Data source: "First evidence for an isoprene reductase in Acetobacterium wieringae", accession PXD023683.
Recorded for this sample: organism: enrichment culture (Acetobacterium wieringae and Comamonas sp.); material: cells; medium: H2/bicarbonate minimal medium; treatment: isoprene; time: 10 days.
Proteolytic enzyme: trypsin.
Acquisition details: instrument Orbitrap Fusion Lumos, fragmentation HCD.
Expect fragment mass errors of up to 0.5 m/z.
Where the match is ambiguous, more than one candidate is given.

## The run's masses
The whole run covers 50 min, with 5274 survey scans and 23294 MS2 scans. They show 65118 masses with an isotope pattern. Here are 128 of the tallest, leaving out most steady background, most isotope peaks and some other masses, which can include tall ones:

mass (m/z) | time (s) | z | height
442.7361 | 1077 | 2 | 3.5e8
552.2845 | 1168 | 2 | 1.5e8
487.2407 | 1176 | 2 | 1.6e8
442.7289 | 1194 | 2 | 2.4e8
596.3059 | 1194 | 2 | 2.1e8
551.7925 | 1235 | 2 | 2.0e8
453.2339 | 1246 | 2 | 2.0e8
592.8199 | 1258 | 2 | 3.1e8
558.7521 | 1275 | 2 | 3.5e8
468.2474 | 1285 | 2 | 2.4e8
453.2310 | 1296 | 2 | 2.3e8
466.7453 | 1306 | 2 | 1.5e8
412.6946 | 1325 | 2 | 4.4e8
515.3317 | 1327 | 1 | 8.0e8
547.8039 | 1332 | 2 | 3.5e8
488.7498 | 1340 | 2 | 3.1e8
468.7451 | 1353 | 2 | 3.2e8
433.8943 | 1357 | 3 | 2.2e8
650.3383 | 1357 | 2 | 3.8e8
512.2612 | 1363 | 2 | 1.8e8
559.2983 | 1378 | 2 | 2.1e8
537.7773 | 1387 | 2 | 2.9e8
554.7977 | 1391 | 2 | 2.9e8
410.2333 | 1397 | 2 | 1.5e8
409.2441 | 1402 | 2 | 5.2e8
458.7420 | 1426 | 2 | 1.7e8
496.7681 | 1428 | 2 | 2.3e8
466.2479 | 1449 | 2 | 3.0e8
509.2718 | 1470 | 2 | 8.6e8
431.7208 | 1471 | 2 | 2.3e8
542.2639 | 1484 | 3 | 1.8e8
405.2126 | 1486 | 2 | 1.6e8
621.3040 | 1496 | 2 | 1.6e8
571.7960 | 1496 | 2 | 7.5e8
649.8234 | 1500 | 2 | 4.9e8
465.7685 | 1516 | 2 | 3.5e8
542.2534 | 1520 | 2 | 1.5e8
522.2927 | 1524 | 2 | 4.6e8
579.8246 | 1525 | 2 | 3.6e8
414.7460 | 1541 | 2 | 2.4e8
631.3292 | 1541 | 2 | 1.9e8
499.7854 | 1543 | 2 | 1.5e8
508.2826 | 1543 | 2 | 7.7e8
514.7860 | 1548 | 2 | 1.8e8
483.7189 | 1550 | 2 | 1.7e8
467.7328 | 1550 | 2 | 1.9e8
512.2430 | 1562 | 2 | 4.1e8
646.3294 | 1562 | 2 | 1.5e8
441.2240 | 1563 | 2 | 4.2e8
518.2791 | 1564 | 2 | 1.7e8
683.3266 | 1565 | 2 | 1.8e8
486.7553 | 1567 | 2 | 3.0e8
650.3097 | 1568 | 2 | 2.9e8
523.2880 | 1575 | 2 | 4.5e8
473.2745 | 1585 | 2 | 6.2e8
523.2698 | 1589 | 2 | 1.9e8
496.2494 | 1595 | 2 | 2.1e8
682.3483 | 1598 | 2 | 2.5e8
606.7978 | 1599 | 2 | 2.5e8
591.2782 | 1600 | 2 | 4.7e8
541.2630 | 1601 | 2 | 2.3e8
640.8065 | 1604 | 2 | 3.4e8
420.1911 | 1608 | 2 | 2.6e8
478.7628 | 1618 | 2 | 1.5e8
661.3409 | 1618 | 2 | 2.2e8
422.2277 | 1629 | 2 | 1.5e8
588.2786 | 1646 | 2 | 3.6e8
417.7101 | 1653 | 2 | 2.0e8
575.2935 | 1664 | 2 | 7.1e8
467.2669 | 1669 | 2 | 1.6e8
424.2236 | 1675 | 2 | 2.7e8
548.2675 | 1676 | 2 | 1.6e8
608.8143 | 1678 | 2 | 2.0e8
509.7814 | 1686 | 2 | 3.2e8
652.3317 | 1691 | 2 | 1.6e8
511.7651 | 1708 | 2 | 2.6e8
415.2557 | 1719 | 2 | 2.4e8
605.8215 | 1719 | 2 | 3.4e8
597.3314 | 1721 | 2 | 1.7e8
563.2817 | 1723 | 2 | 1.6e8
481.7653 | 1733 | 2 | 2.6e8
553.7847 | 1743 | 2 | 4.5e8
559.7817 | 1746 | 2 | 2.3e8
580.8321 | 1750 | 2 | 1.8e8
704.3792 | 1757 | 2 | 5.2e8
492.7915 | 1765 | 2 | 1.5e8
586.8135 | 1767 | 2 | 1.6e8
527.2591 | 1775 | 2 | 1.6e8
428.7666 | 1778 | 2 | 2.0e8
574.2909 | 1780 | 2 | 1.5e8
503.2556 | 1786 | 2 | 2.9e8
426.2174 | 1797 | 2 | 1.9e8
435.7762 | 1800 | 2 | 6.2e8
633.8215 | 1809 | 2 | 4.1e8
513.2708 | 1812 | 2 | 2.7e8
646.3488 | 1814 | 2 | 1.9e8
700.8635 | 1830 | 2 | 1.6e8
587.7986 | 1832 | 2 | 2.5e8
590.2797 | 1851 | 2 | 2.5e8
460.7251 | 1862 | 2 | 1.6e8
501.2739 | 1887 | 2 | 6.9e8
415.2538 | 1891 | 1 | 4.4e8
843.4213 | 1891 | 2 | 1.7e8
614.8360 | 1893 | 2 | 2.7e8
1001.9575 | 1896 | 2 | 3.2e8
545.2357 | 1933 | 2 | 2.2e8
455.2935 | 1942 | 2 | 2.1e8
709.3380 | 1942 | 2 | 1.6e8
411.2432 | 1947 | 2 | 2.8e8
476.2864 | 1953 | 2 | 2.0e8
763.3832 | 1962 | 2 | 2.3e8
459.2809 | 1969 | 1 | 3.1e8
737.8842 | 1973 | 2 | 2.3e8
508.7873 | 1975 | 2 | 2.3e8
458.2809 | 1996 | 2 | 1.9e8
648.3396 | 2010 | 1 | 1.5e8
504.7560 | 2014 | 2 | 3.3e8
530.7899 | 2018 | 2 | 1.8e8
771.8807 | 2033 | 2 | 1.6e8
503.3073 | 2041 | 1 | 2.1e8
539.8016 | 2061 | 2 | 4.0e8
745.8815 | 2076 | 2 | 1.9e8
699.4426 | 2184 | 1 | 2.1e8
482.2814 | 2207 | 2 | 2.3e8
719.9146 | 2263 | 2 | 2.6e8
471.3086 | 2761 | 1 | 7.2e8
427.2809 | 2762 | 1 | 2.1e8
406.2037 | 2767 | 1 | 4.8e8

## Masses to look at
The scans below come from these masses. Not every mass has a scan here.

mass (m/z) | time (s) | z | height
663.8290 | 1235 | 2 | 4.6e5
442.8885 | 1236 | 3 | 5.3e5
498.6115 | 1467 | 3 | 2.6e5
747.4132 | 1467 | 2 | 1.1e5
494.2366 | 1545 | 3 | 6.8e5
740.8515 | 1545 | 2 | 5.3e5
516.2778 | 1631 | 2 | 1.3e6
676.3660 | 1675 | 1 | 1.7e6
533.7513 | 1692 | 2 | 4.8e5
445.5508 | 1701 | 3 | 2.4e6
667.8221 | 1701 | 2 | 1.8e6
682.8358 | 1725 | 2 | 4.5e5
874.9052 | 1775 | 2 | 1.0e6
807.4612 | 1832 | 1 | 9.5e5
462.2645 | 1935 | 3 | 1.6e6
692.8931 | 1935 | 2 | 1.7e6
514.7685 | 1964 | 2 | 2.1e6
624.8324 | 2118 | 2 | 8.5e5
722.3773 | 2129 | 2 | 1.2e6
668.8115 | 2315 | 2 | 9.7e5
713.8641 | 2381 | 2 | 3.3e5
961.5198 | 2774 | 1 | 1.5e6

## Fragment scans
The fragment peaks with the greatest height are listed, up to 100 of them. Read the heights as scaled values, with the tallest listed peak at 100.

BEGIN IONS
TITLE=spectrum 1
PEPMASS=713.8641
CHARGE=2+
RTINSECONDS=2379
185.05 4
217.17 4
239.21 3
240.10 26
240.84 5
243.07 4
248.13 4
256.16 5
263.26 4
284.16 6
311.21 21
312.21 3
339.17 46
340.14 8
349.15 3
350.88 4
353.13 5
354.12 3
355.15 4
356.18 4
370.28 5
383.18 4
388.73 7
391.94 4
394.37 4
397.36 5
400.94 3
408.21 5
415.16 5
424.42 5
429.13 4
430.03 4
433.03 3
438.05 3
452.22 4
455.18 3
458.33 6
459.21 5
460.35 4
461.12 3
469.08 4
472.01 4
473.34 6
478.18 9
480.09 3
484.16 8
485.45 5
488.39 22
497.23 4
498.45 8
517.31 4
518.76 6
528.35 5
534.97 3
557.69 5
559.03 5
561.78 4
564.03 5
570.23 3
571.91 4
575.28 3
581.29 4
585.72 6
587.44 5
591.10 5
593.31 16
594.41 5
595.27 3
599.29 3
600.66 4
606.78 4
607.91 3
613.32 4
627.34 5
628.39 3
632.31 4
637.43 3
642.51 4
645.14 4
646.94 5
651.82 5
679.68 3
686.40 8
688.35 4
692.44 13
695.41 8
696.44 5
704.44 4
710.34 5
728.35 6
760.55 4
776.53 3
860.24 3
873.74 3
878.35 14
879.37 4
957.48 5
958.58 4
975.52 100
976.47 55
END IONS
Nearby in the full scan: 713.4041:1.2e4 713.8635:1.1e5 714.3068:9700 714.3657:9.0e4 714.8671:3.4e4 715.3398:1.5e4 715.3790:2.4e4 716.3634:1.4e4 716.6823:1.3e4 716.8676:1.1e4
Peptide call: (-17.03)-QQVLPWVDETTK
Confidence in the match: 0.99
Next best: none found
Ions assigned:
- b2, 240.10
- y2, 248.13
- a3, 311.21
- b3, 339.17
- y3, 349.15
- b4, 452.22
- y4, 478.18
- y8^2, 488.39
- y5-H2O, 575.28
- y5, 593.31
- y6, 692.44
- y7, 878.35
- y7+i, 879.37
- y8-H2O, 957.48
- y8, 975.52
- y8+i, 976.47

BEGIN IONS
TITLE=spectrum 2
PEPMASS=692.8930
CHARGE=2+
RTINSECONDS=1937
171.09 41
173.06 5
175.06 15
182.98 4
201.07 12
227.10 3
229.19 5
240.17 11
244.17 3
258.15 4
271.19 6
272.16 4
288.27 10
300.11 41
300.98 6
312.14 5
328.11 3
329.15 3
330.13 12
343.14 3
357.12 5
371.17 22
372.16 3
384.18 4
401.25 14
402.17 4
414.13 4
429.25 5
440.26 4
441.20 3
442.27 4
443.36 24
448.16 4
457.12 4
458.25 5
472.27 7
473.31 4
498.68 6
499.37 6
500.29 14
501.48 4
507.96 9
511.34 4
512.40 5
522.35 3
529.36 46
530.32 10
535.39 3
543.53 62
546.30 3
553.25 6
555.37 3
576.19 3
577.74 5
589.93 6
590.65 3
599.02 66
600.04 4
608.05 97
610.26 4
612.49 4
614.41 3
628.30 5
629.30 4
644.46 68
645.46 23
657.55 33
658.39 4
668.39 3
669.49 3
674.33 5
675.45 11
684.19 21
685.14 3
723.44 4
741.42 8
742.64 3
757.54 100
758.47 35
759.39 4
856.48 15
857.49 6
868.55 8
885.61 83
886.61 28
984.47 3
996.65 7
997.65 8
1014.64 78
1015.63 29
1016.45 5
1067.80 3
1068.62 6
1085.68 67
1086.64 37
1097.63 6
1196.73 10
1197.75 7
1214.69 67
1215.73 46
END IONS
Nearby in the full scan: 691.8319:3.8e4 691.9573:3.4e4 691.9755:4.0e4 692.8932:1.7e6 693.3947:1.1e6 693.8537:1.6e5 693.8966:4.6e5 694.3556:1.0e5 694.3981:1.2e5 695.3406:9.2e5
Peptide call: AVEAEKIDQILR
Confidence in the match: 0.99
Next best: none found
Ions assigned:
- b2, 171.09
- y1, 175.06
- y2-NH3, 271.19
- y2, 288.27
- b3, 300.11
- a4, 343.14
- b4, 371.17
- b4+i, 372.16
- y3, 401.25
- y3+i, 402.17
- y7^2, 443.36
- a5, 472.27
- b5, 500.29
- b5+i, 501.48
- y8^2, 507.96
- y4-H2O, 511.34
- y4-NH3, 512.40
- y4, 529.36
- y4+i, 530.32
- y9^2, 543.53
- y10^2, 608.05
- b6-H2O, 610.26
- b6, 628.30
- y5, 644.46
- y5+i, 645.46
- y11^2, 657.55
- p-H2O^2, 684.19
- b7-H2O, 723.44
- b7, 741.42
- y6, 757.54
- y6+i, 758.47
- b8, 856.48
- b8+i, 857.49
- y7-NH3, 868.55
- y7, 885.61
- y7+i, 886.61
- b9, 984.47
- y8-H2O, 996.65
- y8-NH3, 997.65
- y8, 1014.64
- y8+i, 1015.63
- y9-NH3, 1068.62
- y9, 1085.68
- y9+i, 1086.64
- b10, 1097.63
- y10-H2O, 1196.73
- y10, 1214.69
- y10+i, 1215.73

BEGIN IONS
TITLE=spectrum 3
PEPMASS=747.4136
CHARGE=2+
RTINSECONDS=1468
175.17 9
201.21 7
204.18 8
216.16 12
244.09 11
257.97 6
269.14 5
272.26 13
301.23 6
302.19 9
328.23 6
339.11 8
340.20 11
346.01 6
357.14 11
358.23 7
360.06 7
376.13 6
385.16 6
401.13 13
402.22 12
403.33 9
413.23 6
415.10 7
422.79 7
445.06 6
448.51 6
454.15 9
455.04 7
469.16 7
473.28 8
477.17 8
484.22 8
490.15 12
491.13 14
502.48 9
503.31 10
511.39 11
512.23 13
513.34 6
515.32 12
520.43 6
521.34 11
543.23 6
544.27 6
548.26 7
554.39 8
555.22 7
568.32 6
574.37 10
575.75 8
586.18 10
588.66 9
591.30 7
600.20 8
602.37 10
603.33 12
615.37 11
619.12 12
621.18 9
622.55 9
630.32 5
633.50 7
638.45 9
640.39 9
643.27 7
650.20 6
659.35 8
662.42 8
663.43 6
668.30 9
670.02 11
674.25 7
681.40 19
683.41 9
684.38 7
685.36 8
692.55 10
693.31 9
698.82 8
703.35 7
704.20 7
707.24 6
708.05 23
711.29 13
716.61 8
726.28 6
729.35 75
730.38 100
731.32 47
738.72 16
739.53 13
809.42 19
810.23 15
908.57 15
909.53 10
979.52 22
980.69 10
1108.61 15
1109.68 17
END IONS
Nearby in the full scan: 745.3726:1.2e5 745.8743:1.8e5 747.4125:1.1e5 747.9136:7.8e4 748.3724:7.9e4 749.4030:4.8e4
Peptide call: GISKEAVGAHAANIR
Confidence in the match: 0.99
Next best: none found
Ions assigned:
- y1, 175.17
- y3-NH3, 385.16
- y3, 402.22
- y4, 473.28
- b5, 515.32
- b6-H2O, 568.32
- y13^2, 662.42
- b7-NH3, 668.30
- y6, 681.40
- b7, 685.36
- p-H2O^2, 738.72
- y8, 809.42
- y9, 908.57
- y9+i, 909.53
- y10, 979.52
- y10+i, 980.69
- y11, 1108.61

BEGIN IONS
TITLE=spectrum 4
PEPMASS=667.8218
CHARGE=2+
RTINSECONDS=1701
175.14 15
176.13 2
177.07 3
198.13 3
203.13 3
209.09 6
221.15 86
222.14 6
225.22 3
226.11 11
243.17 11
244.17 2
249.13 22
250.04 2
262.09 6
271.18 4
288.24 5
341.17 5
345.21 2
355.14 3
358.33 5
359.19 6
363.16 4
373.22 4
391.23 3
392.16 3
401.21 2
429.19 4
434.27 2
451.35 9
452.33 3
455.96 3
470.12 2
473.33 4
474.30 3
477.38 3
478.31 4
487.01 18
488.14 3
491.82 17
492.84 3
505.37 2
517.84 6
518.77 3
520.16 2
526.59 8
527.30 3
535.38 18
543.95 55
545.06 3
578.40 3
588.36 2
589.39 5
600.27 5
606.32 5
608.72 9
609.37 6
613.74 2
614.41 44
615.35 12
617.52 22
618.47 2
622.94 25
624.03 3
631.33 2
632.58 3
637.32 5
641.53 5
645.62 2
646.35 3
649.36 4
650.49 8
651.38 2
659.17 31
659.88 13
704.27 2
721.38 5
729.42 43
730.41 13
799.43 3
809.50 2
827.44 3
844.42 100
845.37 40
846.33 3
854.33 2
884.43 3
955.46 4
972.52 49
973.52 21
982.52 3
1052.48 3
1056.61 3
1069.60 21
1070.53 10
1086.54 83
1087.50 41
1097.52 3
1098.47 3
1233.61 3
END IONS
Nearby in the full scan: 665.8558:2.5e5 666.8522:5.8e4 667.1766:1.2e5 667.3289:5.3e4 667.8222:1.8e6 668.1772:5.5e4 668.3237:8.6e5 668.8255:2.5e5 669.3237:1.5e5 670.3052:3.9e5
Peptide call: TFNKDDYYIR
Confidence in the match: 0.99
Next best: none found
Ions assigned:
- y1, 175.14
- a2, 221.15
- b2, 249.13
- y2-NH3, 271.18
- y2, 288.24
- b3-H2O, 345.21
- b3, 363.16
- y3-NH3, 434.27
- y3, 451.35
- y3+i, 452.33
- b4-H2O, 473.33
- y7^2, 487.01
- y8^2, 543.95
- b5-H2O, 588.36
- b5-NH3, 589.39
- b5, 606.32
- y4, 614.41
- y4+i, 615.35
- y9^2, 617.52
- p-H2O^2, 659.17
- b6-NH3, 704.27
- b6, 721.38
- y5, 729.42
- y5+i, 730.41
- y6-NH3, 827.44
- y6, 844.42
- y6+i, 845.37
- b7, 884.43
- y7-NH3, 955.46
- y7, 972.52
- y7+i, 973.52
- y8-NH3, 1069.60
- y8-NH3+i, 1070.53
- y8, 1086.54
- y8+i, 1087.50
- y9, 1233.61

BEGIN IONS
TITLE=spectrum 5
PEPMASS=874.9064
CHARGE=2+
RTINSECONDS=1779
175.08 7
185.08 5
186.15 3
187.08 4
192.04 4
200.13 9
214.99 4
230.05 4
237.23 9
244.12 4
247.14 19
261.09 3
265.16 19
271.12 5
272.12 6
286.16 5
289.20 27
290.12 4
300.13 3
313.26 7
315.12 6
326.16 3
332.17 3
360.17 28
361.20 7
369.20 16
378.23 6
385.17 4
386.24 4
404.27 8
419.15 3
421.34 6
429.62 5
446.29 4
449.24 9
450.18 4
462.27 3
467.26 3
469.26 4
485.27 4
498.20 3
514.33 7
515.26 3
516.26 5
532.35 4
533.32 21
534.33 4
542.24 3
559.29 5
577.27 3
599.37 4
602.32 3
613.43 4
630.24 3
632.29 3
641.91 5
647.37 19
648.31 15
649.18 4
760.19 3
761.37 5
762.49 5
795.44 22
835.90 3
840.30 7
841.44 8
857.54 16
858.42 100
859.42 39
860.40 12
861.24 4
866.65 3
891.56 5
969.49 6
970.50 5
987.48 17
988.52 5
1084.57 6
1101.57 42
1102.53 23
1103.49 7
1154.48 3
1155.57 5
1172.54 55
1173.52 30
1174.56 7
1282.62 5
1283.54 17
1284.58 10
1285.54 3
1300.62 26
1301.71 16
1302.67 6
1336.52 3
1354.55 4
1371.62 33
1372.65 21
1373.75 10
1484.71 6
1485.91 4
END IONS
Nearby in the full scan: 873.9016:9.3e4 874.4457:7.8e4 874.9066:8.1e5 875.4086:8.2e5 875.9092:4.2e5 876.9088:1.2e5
Peptide call: YTIAQANEPLDEN(+0.98)NR
Confidence in the match: 0.85
Next best: YTIAQANEPLDENN(+0.98)R, probability 0.10
The fragments leave the site open.
Ions assigned for the first candidate:
- y1, 175.08
- a2, 237.23
- b2-H2O, 247.14
- b2, 265.16
- y2-H2O, 271.12
- y2-NH3, 272.12
- y2, 289.20
- b3-H2O, 360.17
- b3-H2O+i, 361.20
- b3, 378.23
- y3-H2O, 386.24
- y3, 404.27
- b4, 449.24
- b4+i, 450.18
- y4-NH3, 516.26
- y4, 533.32
- y4+i, 534.33
- b5-H2O, 559.29
- b5, 577.27
- y5 or b6, 648.31
- y6, 761.37
- y7-NH3, 841.44
- y7, 858.42
- y7+i, 859.42
- b8, 891.56
- y8-H2O, 969.49
- y8, 987.48
- b9, 988.52
- y9 or b10, 1101.57
- y10-H2O, 1154.48
- y10-NH3, 1155.57
- y10, 1172.54
- y10+i, 1173.52
- y11-H2O, 1282.62
- y11-NH3, 1283.54
- y11-NH3+i, 1284.58
- y11, 1300.62
- y11+i, 1301.71
- y12, 1371.62
- y12+i, 1372.65
- y13, 1484.71

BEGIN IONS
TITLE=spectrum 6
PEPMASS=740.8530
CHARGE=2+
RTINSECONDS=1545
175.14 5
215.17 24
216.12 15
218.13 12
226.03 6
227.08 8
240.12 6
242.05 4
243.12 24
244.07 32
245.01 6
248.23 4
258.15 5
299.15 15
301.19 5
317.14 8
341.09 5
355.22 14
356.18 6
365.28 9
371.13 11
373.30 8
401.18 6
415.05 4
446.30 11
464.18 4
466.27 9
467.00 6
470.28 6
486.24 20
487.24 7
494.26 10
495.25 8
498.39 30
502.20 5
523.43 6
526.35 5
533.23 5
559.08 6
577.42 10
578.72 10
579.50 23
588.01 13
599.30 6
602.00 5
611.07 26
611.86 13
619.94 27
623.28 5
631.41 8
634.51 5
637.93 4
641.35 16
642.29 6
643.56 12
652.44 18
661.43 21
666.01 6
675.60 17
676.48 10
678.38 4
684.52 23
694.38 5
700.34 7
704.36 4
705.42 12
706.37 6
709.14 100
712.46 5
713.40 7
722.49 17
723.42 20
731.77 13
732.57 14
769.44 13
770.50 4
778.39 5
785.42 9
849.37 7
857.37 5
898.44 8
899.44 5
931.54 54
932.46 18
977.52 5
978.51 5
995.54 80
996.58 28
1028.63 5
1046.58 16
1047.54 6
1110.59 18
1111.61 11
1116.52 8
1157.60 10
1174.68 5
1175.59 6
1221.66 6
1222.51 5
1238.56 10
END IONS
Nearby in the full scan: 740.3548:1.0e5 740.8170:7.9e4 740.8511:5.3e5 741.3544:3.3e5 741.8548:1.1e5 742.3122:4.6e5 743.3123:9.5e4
Peptide call: LEQDPEKFEM(+15.99)AK
Confidence in the match: 0.99
Next best: none found
Ions assigned:
- a2, 215.17
- y2, 218.13
- b2, 243.12
- y3, 365.28
- b3, 371.13
- b4, 486.24
- b4+i, 487.24
- y4, 494.26
- y8^2, 498.39
- y10^2, 619.94
- y5-H2O, 623.28
- y5, 641.35
- y5+i, 642.29
- y11^2, 684.52
- b6-H2O, 694.38
- b6, 712.46
- p-H2O^2, 731.77
- y6, 769.44
- y6+i, 770.50
- y7, 898.44
- y7+i, 899.44
- y8-H2O, 977.52
- y8-NH3, 978.51
- y8, 995.54
- y8+i, 996.58
- y9, 1110.59
- y9+i, 1111.61
- b9, 1116.52
- y10-NH3, 1221.66
- y10-NH3+i, 1222.51
- y10, 1238.56

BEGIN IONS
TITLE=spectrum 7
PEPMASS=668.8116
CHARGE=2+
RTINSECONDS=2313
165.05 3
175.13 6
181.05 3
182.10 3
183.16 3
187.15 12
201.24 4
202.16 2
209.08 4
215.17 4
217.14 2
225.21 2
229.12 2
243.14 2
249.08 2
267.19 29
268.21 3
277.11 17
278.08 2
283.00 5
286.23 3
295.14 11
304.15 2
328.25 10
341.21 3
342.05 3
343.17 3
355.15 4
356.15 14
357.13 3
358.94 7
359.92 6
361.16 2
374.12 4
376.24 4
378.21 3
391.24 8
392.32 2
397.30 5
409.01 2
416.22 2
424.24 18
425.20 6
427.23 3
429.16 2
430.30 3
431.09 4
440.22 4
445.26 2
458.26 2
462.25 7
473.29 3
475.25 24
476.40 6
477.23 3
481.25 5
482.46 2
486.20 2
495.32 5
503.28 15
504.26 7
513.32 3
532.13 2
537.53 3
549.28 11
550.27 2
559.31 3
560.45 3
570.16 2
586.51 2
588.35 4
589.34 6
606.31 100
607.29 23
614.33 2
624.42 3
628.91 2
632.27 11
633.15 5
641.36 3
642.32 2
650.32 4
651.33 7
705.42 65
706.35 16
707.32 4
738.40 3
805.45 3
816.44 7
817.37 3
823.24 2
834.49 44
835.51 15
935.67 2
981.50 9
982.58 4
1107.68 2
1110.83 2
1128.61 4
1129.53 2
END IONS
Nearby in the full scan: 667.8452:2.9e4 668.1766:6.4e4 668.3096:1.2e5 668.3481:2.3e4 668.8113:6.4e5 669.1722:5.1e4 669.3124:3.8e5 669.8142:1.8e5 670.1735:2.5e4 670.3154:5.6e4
Peptide call: (-17.03)-QPFFEVGSASER
Confidence in the match: 0.99
Next best: none found
Ions assigned:
- y1, 175.13
- a2, 181.05
- b2, 209.08
- y6-H2O^2 or y6-NH3^2, 295.14
- y2, 304.15
- a3, 328.25
- b3, 356.15
- b3+i, 357.13
- y3, 391.24
- y3+i, 392.32
- y4-NH3, 445.26
- y4, 462.25
- a4, 475.25
- b4-NH3, 486.20
- b4, 503.28
- y5, 549.28
- y5+i, 550.27
- y6-H2O, 588.35
- y6, 606.31
- y6+i, 607.29
- b5-H2O, 614.33
- b5, 632.27
- b5+i, 633.15
- y7, 705.42
- y7+i, 706.35
- y8-H2O, 816.44
- y8, 834.49
- y8+i, 835.51
- y9, 981.50
- y9+i, 982.58
- y10, 1128.61
- y10+i, 1129.53

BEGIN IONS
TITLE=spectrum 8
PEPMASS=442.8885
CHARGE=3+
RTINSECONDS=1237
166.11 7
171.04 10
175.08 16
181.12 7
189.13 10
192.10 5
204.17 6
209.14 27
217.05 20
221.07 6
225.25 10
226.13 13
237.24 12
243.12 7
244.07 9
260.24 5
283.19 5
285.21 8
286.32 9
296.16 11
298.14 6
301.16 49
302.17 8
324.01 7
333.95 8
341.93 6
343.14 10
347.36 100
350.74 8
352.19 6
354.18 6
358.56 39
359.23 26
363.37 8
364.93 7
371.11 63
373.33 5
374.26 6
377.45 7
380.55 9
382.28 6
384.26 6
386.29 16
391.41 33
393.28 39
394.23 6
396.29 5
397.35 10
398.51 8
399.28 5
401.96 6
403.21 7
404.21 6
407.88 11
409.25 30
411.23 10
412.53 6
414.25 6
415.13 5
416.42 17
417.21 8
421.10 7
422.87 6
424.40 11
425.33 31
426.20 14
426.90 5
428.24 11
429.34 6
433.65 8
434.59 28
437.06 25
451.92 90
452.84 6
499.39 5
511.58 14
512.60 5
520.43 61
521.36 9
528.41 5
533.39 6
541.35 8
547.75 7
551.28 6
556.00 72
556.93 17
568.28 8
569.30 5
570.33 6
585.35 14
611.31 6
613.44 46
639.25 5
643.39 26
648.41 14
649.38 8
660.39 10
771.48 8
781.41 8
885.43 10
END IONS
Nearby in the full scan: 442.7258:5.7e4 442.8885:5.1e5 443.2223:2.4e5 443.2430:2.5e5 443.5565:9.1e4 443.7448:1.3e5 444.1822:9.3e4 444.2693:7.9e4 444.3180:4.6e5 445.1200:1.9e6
Peptide call: TDAHADSAINRR
Confidence in the match: 0.99
Next best: none found
Ions assigned:
- y1, 175.08
- a2, 189.13
- b2, 217.05
- y9^3, 347.36
- y6^2, 358.56
- y10^3, 371.11
- y7^2, 416.42
- b4, 425.33
- y3-NH3, 428.24
- p-H2O^3, 437.06
- y8^2, 451.92
- y9^2, 520.43
- y4-NH3, 541.35
- y10^2, 556.00
- y11^2, 613.44

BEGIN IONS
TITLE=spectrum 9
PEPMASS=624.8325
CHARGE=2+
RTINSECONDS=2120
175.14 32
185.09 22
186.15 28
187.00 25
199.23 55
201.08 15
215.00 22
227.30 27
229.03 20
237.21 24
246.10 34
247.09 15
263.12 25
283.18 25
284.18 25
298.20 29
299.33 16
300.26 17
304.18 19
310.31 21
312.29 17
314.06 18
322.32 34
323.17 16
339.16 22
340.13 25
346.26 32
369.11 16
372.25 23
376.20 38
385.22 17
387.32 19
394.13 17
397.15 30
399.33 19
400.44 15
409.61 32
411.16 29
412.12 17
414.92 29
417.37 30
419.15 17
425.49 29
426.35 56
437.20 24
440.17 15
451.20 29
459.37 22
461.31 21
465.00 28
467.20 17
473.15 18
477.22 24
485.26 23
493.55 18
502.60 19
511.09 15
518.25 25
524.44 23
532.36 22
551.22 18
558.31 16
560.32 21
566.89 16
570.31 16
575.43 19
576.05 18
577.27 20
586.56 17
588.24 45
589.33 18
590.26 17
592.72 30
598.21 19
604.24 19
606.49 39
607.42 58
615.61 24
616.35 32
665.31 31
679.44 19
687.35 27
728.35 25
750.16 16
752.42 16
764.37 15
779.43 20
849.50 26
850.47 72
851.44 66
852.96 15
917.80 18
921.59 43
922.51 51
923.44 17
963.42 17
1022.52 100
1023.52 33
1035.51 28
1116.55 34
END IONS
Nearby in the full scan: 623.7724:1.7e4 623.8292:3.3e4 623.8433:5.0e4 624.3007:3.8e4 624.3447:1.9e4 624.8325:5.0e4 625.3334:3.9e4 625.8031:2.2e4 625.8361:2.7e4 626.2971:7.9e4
Peptide call: LITAANLDDFR
Confidence in the match: 0.99
Next best: none found
Ions assigned:
- y1, 175.14
- a2, 199.23
- b2, 227.30
- a3, 300.26
- y2-H2O, 304.18
- b3-H2O, 310.31
- y2, 322.32
- b4, 399.33
- y3, 437.20
- y8^2, 461.31
- y5, 665.31
- b7-H2O, 679.44
- y6, 779.43
- y7, 850.47
- y8, 921.59
- y9, 1022.52
- y9+i, 1023.52

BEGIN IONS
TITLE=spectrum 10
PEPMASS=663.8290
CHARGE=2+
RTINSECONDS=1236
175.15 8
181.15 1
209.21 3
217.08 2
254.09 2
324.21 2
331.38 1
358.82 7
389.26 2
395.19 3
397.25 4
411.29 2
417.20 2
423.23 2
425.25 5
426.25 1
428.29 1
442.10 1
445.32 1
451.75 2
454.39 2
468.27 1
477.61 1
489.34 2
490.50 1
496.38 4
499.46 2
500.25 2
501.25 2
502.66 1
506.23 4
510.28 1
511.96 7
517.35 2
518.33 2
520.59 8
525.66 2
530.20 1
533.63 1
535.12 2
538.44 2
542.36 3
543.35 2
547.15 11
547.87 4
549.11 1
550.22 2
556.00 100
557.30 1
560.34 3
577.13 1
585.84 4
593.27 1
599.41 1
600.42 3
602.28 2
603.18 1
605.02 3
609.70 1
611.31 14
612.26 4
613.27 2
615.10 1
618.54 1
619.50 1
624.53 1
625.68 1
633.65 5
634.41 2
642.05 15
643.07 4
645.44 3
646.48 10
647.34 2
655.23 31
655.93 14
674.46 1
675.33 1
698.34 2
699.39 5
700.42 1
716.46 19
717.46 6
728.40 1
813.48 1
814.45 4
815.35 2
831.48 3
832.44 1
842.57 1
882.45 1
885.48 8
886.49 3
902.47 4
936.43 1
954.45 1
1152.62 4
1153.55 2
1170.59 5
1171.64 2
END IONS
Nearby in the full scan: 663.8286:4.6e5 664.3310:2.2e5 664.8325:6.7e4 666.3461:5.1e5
Same neutral mass as scan 8, at another charge and at about the same time. The peaks in common include scan 8's b4, y1, y6^2, y8^2 and y10^2.
Peptide call: TDAHADSAINRR
Confidence in the match: 0.99
Next best: none found
Ions assigned:
- y1, 175.15
- y6^2, 358.82
- a4, 397.25
- b4, 425.25
- b4+i, 426.25
- y8^2, 451.75
- b5, 496.38
- y10^2, 556.00
- b6, 611.31
- b6+i, 612.26
- p-H2O^2, 655.23
- y6-NH3, 699.39
- y6-NH3+i, 700.42
- y6, 716.46
- y6+i, 717.46
- y7-NH3, 814.45
- y7-NH3+i, 815.35
- y7, 831.48
- y7+i, 832.44
- y8-NH3, 885.48
- y8-NH3+i, 886.49
- y8, 902.47
- b11, 1152.62
- b11+i, 1153.55

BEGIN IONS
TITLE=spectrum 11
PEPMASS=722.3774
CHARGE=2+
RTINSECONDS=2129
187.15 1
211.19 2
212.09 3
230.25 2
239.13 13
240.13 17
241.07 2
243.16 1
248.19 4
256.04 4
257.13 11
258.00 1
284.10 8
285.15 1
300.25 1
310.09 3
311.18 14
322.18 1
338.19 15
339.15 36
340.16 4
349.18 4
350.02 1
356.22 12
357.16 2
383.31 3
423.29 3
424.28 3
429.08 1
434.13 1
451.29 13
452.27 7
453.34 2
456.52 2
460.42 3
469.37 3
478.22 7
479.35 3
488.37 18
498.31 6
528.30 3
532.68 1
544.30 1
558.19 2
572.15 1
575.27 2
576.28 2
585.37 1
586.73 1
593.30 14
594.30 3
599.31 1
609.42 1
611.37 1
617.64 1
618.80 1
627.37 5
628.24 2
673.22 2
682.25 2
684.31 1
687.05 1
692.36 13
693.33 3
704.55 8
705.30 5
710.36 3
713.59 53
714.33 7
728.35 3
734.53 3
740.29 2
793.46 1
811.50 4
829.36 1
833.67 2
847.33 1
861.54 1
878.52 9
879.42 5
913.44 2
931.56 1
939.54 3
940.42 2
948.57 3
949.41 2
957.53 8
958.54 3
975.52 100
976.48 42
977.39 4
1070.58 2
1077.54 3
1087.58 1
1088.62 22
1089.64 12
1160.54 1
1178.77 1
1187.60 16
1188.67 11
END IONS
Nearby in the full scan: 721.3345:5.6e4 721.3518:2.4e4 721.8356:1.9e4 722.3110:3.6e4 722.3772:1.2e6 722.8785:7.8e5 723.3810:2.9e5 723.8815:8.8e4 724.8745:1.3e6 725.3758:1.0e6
Compared with scan 1, this peptide measures about 17.03 Da heavier. Shared peaks include that scan's y2, y3, y4, y5, y6, y7, y8 and y8^2. Moved by the same mass: scan 1's b2 to 257.13, b3 to 356.22, b4 to 469.37.
Peptide call: QQVLPWVDETTK
Confidence in the match: 0.99
Next best: none found
Ions assigned:
- b2-H2O, 239.13
- b2-NH3, 240.13
- y2, 248.19
- b2, 257.13
- b3-H2O, 338.19
- b3-NH3, 339.15
- y3, 349.18
- b3, 356.22
- b3+i, 357.16
- b4-H2O, 451.29
- b4, 469.37
- y4, 478.22
- y4+i, 479.35
- y8^2, 488.37
- y5-H2O, 575.27
- y5, 593.30
- y6, 692.36
- y6+i, 693.33
- p-H2O^2, 713.59
- b6-H2O, 734.53
- y7, 878.52
- y7+i, 879.42
- b8-H2O, 948.57
- y8-H2O, 957.53
- y8, 975.52
- y8+i, 976.48
- y9-H2O, 1070.58
- b9-H2O, 1077.54
- y9, 1088.62
- y9+i, 1089.64
- y10, 1187.60
- y10+i, 1188.67

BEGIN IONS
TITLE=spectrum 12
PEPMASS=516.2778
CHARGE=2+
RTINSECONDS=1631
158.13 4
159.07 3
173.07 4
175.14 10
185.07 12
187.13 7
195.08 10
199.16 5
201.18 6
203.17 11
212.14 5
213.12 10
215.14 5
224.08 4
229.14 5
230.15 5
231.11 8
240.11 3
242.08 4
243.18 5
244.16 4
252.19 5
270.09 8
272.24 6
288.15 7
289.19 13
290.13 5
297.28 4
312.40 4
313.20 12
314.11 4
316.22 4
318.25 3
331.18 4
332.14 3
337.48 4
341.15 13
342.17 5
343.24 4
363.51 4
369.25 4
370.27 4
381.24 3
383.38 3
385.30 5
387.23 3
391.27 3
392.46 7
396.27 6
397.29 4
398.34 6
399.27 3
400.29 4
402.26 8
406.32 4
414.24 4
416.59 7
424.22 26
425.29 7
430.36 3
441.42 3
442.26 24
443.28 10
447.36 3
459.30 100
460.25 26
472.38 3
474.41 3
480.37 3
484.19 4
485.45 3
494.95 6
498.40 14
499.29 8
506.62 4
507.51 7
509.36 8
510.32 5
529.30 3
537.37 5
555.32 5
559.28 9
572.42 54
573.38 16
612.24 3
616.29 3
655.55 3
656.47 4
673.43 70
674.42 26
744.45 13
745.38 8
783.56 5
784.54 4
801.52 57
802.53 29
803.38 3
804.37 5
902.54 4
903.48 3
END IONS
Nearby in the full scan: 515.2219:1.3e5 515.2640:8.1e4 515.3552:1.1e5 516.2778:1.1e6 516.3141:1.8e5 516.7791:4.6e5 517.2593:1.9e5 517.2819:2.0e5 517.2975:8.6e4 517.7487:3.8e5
Peptide call: ETGATLGINR
Confidence in the match: 0.99
Next best: none found
Ions assigned:
- y1-NH3, 158.13
- y1, 175.14
- a2, 203.17
- b2-H2O, 213.12
- b2, 231.11
- b3-H2O, 270.09
- b3, 288.15
- y2, 289.19
- a4, 331.18
- b4-H2O, 341.15
- y3, 402.26
- b5-H2O or y4-NH3, 442.26
- y4, 459.30
- b5, 460.25
- y5, 572.42
- y6, 673.43
- y6+i, 674.42
- y7, 744.45
- y7+i, 745.38
- y8, 801.52
- y8+i, 802.53
- y9, 902.54
- y9+i, 903.48

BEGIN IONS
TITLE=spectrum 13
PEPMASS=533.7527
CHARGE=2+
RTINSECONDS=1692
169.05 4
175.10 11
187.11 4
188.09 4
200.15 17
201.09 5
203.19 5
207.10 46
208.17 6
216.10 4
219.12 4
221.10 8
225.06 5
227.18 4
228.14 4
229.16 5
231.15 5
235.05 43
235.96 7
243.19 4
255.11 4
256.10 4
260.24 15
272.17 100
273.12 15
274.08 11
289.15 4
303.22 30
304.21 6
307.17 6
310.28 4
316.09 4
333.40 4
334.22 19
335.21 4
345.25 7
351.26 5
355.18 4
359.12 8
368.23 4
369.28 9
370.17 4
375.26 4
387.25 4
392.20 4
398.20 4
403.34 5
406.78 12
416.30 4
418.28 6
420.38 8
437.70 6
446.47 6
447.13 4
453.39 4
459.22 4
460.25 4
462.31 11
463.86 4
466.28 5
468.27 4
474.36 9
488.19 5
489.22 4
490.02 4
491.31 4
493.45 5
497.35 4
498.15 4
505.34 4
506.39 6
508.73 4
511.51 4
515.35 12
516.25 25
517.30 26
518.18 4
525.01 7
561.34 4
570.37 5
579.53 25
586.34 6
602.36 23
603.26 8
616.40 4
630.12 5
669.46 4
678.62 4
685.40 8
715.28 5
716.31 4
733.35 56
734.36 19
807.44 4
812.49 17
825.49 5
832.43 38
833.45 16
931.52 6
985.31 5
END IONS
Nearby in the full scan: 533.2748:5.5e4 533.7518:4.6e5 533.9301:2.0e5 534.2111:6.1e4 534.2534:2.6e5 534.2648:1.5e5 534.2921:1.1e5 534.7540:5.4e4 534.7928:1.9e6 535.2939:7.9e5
Peptide call: SFVMQSDPR
Confidence in the match: 0.98
Next best: none found
Ions assigned:
- y1, 175.10
- a2, 207.10
- b2, 235.05
- y2, 272.17
- b3-H2O, 316.09
- b3, 334.22
- y3-H2O, 369.28
- y3, 387.25
- y4, 474.36
- y5, 602.36
- y5+i, 603.26
- y6, 733.35
- y6+i, 734.36
- y7, 832.43
- y7+i, 833.45

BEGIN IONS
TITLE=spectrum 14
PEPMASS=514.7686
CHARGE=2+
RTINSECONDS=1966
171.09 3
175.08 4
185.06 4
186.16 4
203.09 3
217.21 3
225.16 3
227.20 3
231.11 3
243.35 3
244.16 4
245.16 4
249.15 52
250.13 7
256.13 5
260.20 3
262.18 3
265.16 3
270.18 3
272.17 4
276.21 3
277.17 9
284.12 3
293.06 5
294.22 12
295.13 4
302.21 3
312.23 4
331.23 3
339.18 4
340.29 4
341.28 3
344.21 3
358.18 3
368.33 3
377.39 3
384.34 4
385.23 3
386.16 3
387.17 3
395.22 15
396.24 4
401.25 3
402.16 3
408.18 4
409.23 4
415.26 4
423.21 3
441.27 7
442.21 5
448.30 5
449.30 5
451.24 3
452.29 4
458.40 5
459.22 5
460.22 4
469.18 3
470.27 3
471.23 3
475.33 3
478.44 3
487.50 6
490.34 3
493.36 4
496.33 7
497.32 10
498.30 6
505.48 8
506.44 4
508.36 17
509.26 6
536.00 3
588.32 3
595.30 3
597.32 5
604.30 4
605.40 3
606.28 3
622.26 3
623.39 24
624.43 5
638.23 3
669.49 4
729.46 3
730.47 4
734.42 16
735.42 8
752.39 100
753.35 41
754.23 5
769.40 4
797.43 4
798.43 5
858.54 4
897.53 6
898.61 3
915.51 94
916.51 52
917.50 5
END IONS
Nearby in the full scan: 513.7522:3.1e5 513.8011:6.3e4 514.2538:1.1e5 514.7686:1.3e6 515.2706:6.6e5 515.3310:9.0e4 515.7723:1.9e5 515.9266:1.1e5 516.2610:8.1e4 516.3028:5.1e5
Peptide call: IYEDLTFK
Confidence in the match: 0.99
Next best: none found
Ions assigned:
- a2, 249.15
- y2-H2O, 276.21
- b2, 277.17
- y2, 294.22
- y3, 395.22
- y3+i, 396.24
- y4-H2O, 490.34
- p-H2O^2, 505.48
- y4, 508.36
- y4+i, 509.26
- y5, 623.39
- y5+i, 624.43
- y6-H2O, 734.42
- y6, 752.39
- y6+i, 753.35
- y7, 915.51
- y7+i, 916.51

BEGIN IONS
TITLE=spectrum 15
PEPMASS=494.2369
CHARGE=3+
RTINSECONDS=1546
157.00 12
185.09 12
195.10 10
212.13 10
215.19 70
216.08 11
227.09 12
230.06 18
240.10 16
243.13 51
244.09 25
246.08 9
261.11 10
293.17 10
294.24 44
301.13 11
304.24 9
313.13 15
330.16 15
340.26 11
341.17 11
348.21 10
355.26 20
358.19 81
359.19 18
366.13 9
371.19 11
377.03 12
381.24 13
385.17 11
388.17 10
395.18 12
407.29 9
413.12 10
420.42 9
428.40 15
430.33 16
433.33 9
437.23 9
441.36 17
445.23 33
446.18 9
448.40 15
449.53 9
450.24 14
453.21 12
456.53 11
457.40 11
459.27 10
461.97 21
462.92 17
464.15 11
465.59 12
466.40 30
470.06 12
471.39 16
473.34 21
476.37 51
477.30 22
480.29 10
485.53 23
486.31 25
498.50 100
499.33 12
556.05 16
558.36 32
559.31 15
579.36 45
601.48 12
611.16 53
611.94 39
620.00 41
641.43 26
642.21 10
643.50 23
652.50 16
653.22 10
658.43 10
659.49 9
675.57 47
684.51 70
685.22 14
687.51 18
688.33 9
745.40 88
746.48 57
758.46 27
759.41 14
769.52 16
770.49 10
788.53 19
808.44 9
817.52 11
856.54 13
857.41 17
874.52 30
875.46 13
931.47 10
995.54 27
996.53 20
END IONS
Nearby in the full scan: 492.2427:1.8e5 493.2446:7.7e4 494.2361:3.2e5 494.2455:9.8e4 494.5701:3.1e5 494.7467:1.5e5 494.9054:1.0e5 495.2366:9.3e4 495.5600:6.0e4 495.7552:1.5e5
The same neutral mass as scan 6, at another charge and at about the same time. The peaks in common include scan 6's b2, b4, y5, y6, y8, y8^2, y10^2 and y11^2.
Peptide call: LEQDPEKFEM(+15.99)AK
Confidence in the match: 0.98
Next best: none found
Ions assigned:
- a2, 215.19
- b2, 243.13
- b3 or y9^3, 371.19
- y6^2, 385.17
- b4, 486.31
- y8^2, 498.50
- y9^2, 556.05
- y10^2, 620.00
- y5, 641.43
- y11^2, 684.51
- y6, 769.52
- y6+i, 770.49
- y8, 995.54
- y8+i, 996.53

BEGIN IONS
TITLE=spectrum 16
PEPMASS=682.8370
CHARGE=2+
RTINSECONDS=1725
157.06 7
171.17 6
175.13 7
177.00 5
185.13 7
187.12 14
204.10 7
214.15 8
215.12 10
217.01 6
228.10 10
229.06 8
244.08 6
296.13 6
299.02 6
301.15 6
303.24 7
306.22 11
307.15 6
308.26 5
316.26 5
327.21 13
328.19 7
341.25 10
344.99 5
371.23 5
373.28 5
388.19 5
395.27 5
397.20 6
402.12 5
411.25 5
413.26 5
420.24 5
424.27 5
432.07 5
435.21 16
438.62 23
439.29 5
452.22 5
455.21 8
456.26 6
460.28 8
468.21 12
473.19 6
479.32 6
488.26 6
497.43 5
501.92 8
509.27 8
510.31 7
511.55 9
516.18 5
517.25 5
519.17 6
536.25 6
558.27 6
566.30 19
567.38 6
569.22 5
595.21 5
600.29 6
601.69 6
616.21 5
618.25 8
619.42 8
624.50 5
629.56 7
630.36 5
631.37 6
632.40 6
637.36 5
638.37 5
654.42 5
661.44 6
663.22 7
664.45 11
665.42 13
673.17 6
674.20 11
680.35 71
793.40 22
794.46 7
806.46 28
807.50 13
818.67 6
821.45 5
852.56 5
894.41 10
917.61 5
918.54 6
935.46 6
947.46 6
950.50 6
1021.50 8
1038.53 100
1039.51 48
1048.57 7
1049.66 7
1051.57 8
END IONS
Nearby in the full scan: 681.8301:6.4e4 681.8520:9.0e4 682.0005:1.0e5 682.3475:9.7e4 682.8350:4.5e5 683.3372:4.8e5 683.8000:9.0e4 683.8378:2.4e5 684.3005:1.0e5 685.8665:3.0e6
Peptide call: not identified

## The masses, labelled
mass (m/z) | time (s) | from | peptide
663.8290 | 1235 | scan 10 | TDAHADSAINRR
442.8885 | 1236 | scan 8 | TDAHADSAINRR
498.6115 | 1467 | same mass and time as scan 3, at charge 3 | GISKEAVGAHAANIR
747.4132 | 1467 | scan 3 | GISKEAVGAHAANIR
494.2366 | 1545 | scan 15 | LEQDPEKFEM(+15.99)AK
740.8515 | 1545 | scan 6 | LEQDPEKFEM(+15.99)AK
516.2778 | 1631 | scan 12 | ETGATLGINR
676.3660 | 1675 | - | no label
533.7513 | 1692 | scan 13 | SFVMQSDPR
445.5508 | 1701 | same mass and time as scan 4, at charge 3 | TFNKDDYYIR
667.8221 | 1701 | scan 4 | TFNKDDYYIR
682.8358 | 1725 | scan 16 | no label
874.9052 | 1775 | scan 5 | YTIAQANEPLDEN(+0.98)NR (site uncertain)
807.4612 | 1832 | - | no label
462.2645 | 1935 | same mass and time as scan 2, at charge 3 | AVEAEKIDQILR
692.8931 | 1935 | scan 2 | AVEAEKIDQILR
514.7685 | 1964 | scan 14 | IYEDLTFK
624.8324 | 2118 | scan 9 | LITAANLDDFR
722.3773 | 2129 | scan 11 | QQVLPWVDETTK
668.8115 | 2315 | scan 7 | (-17.03)-QPFFEVGSASER
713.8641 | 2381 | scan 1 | (-17.03)-QQVLPWVDETTK
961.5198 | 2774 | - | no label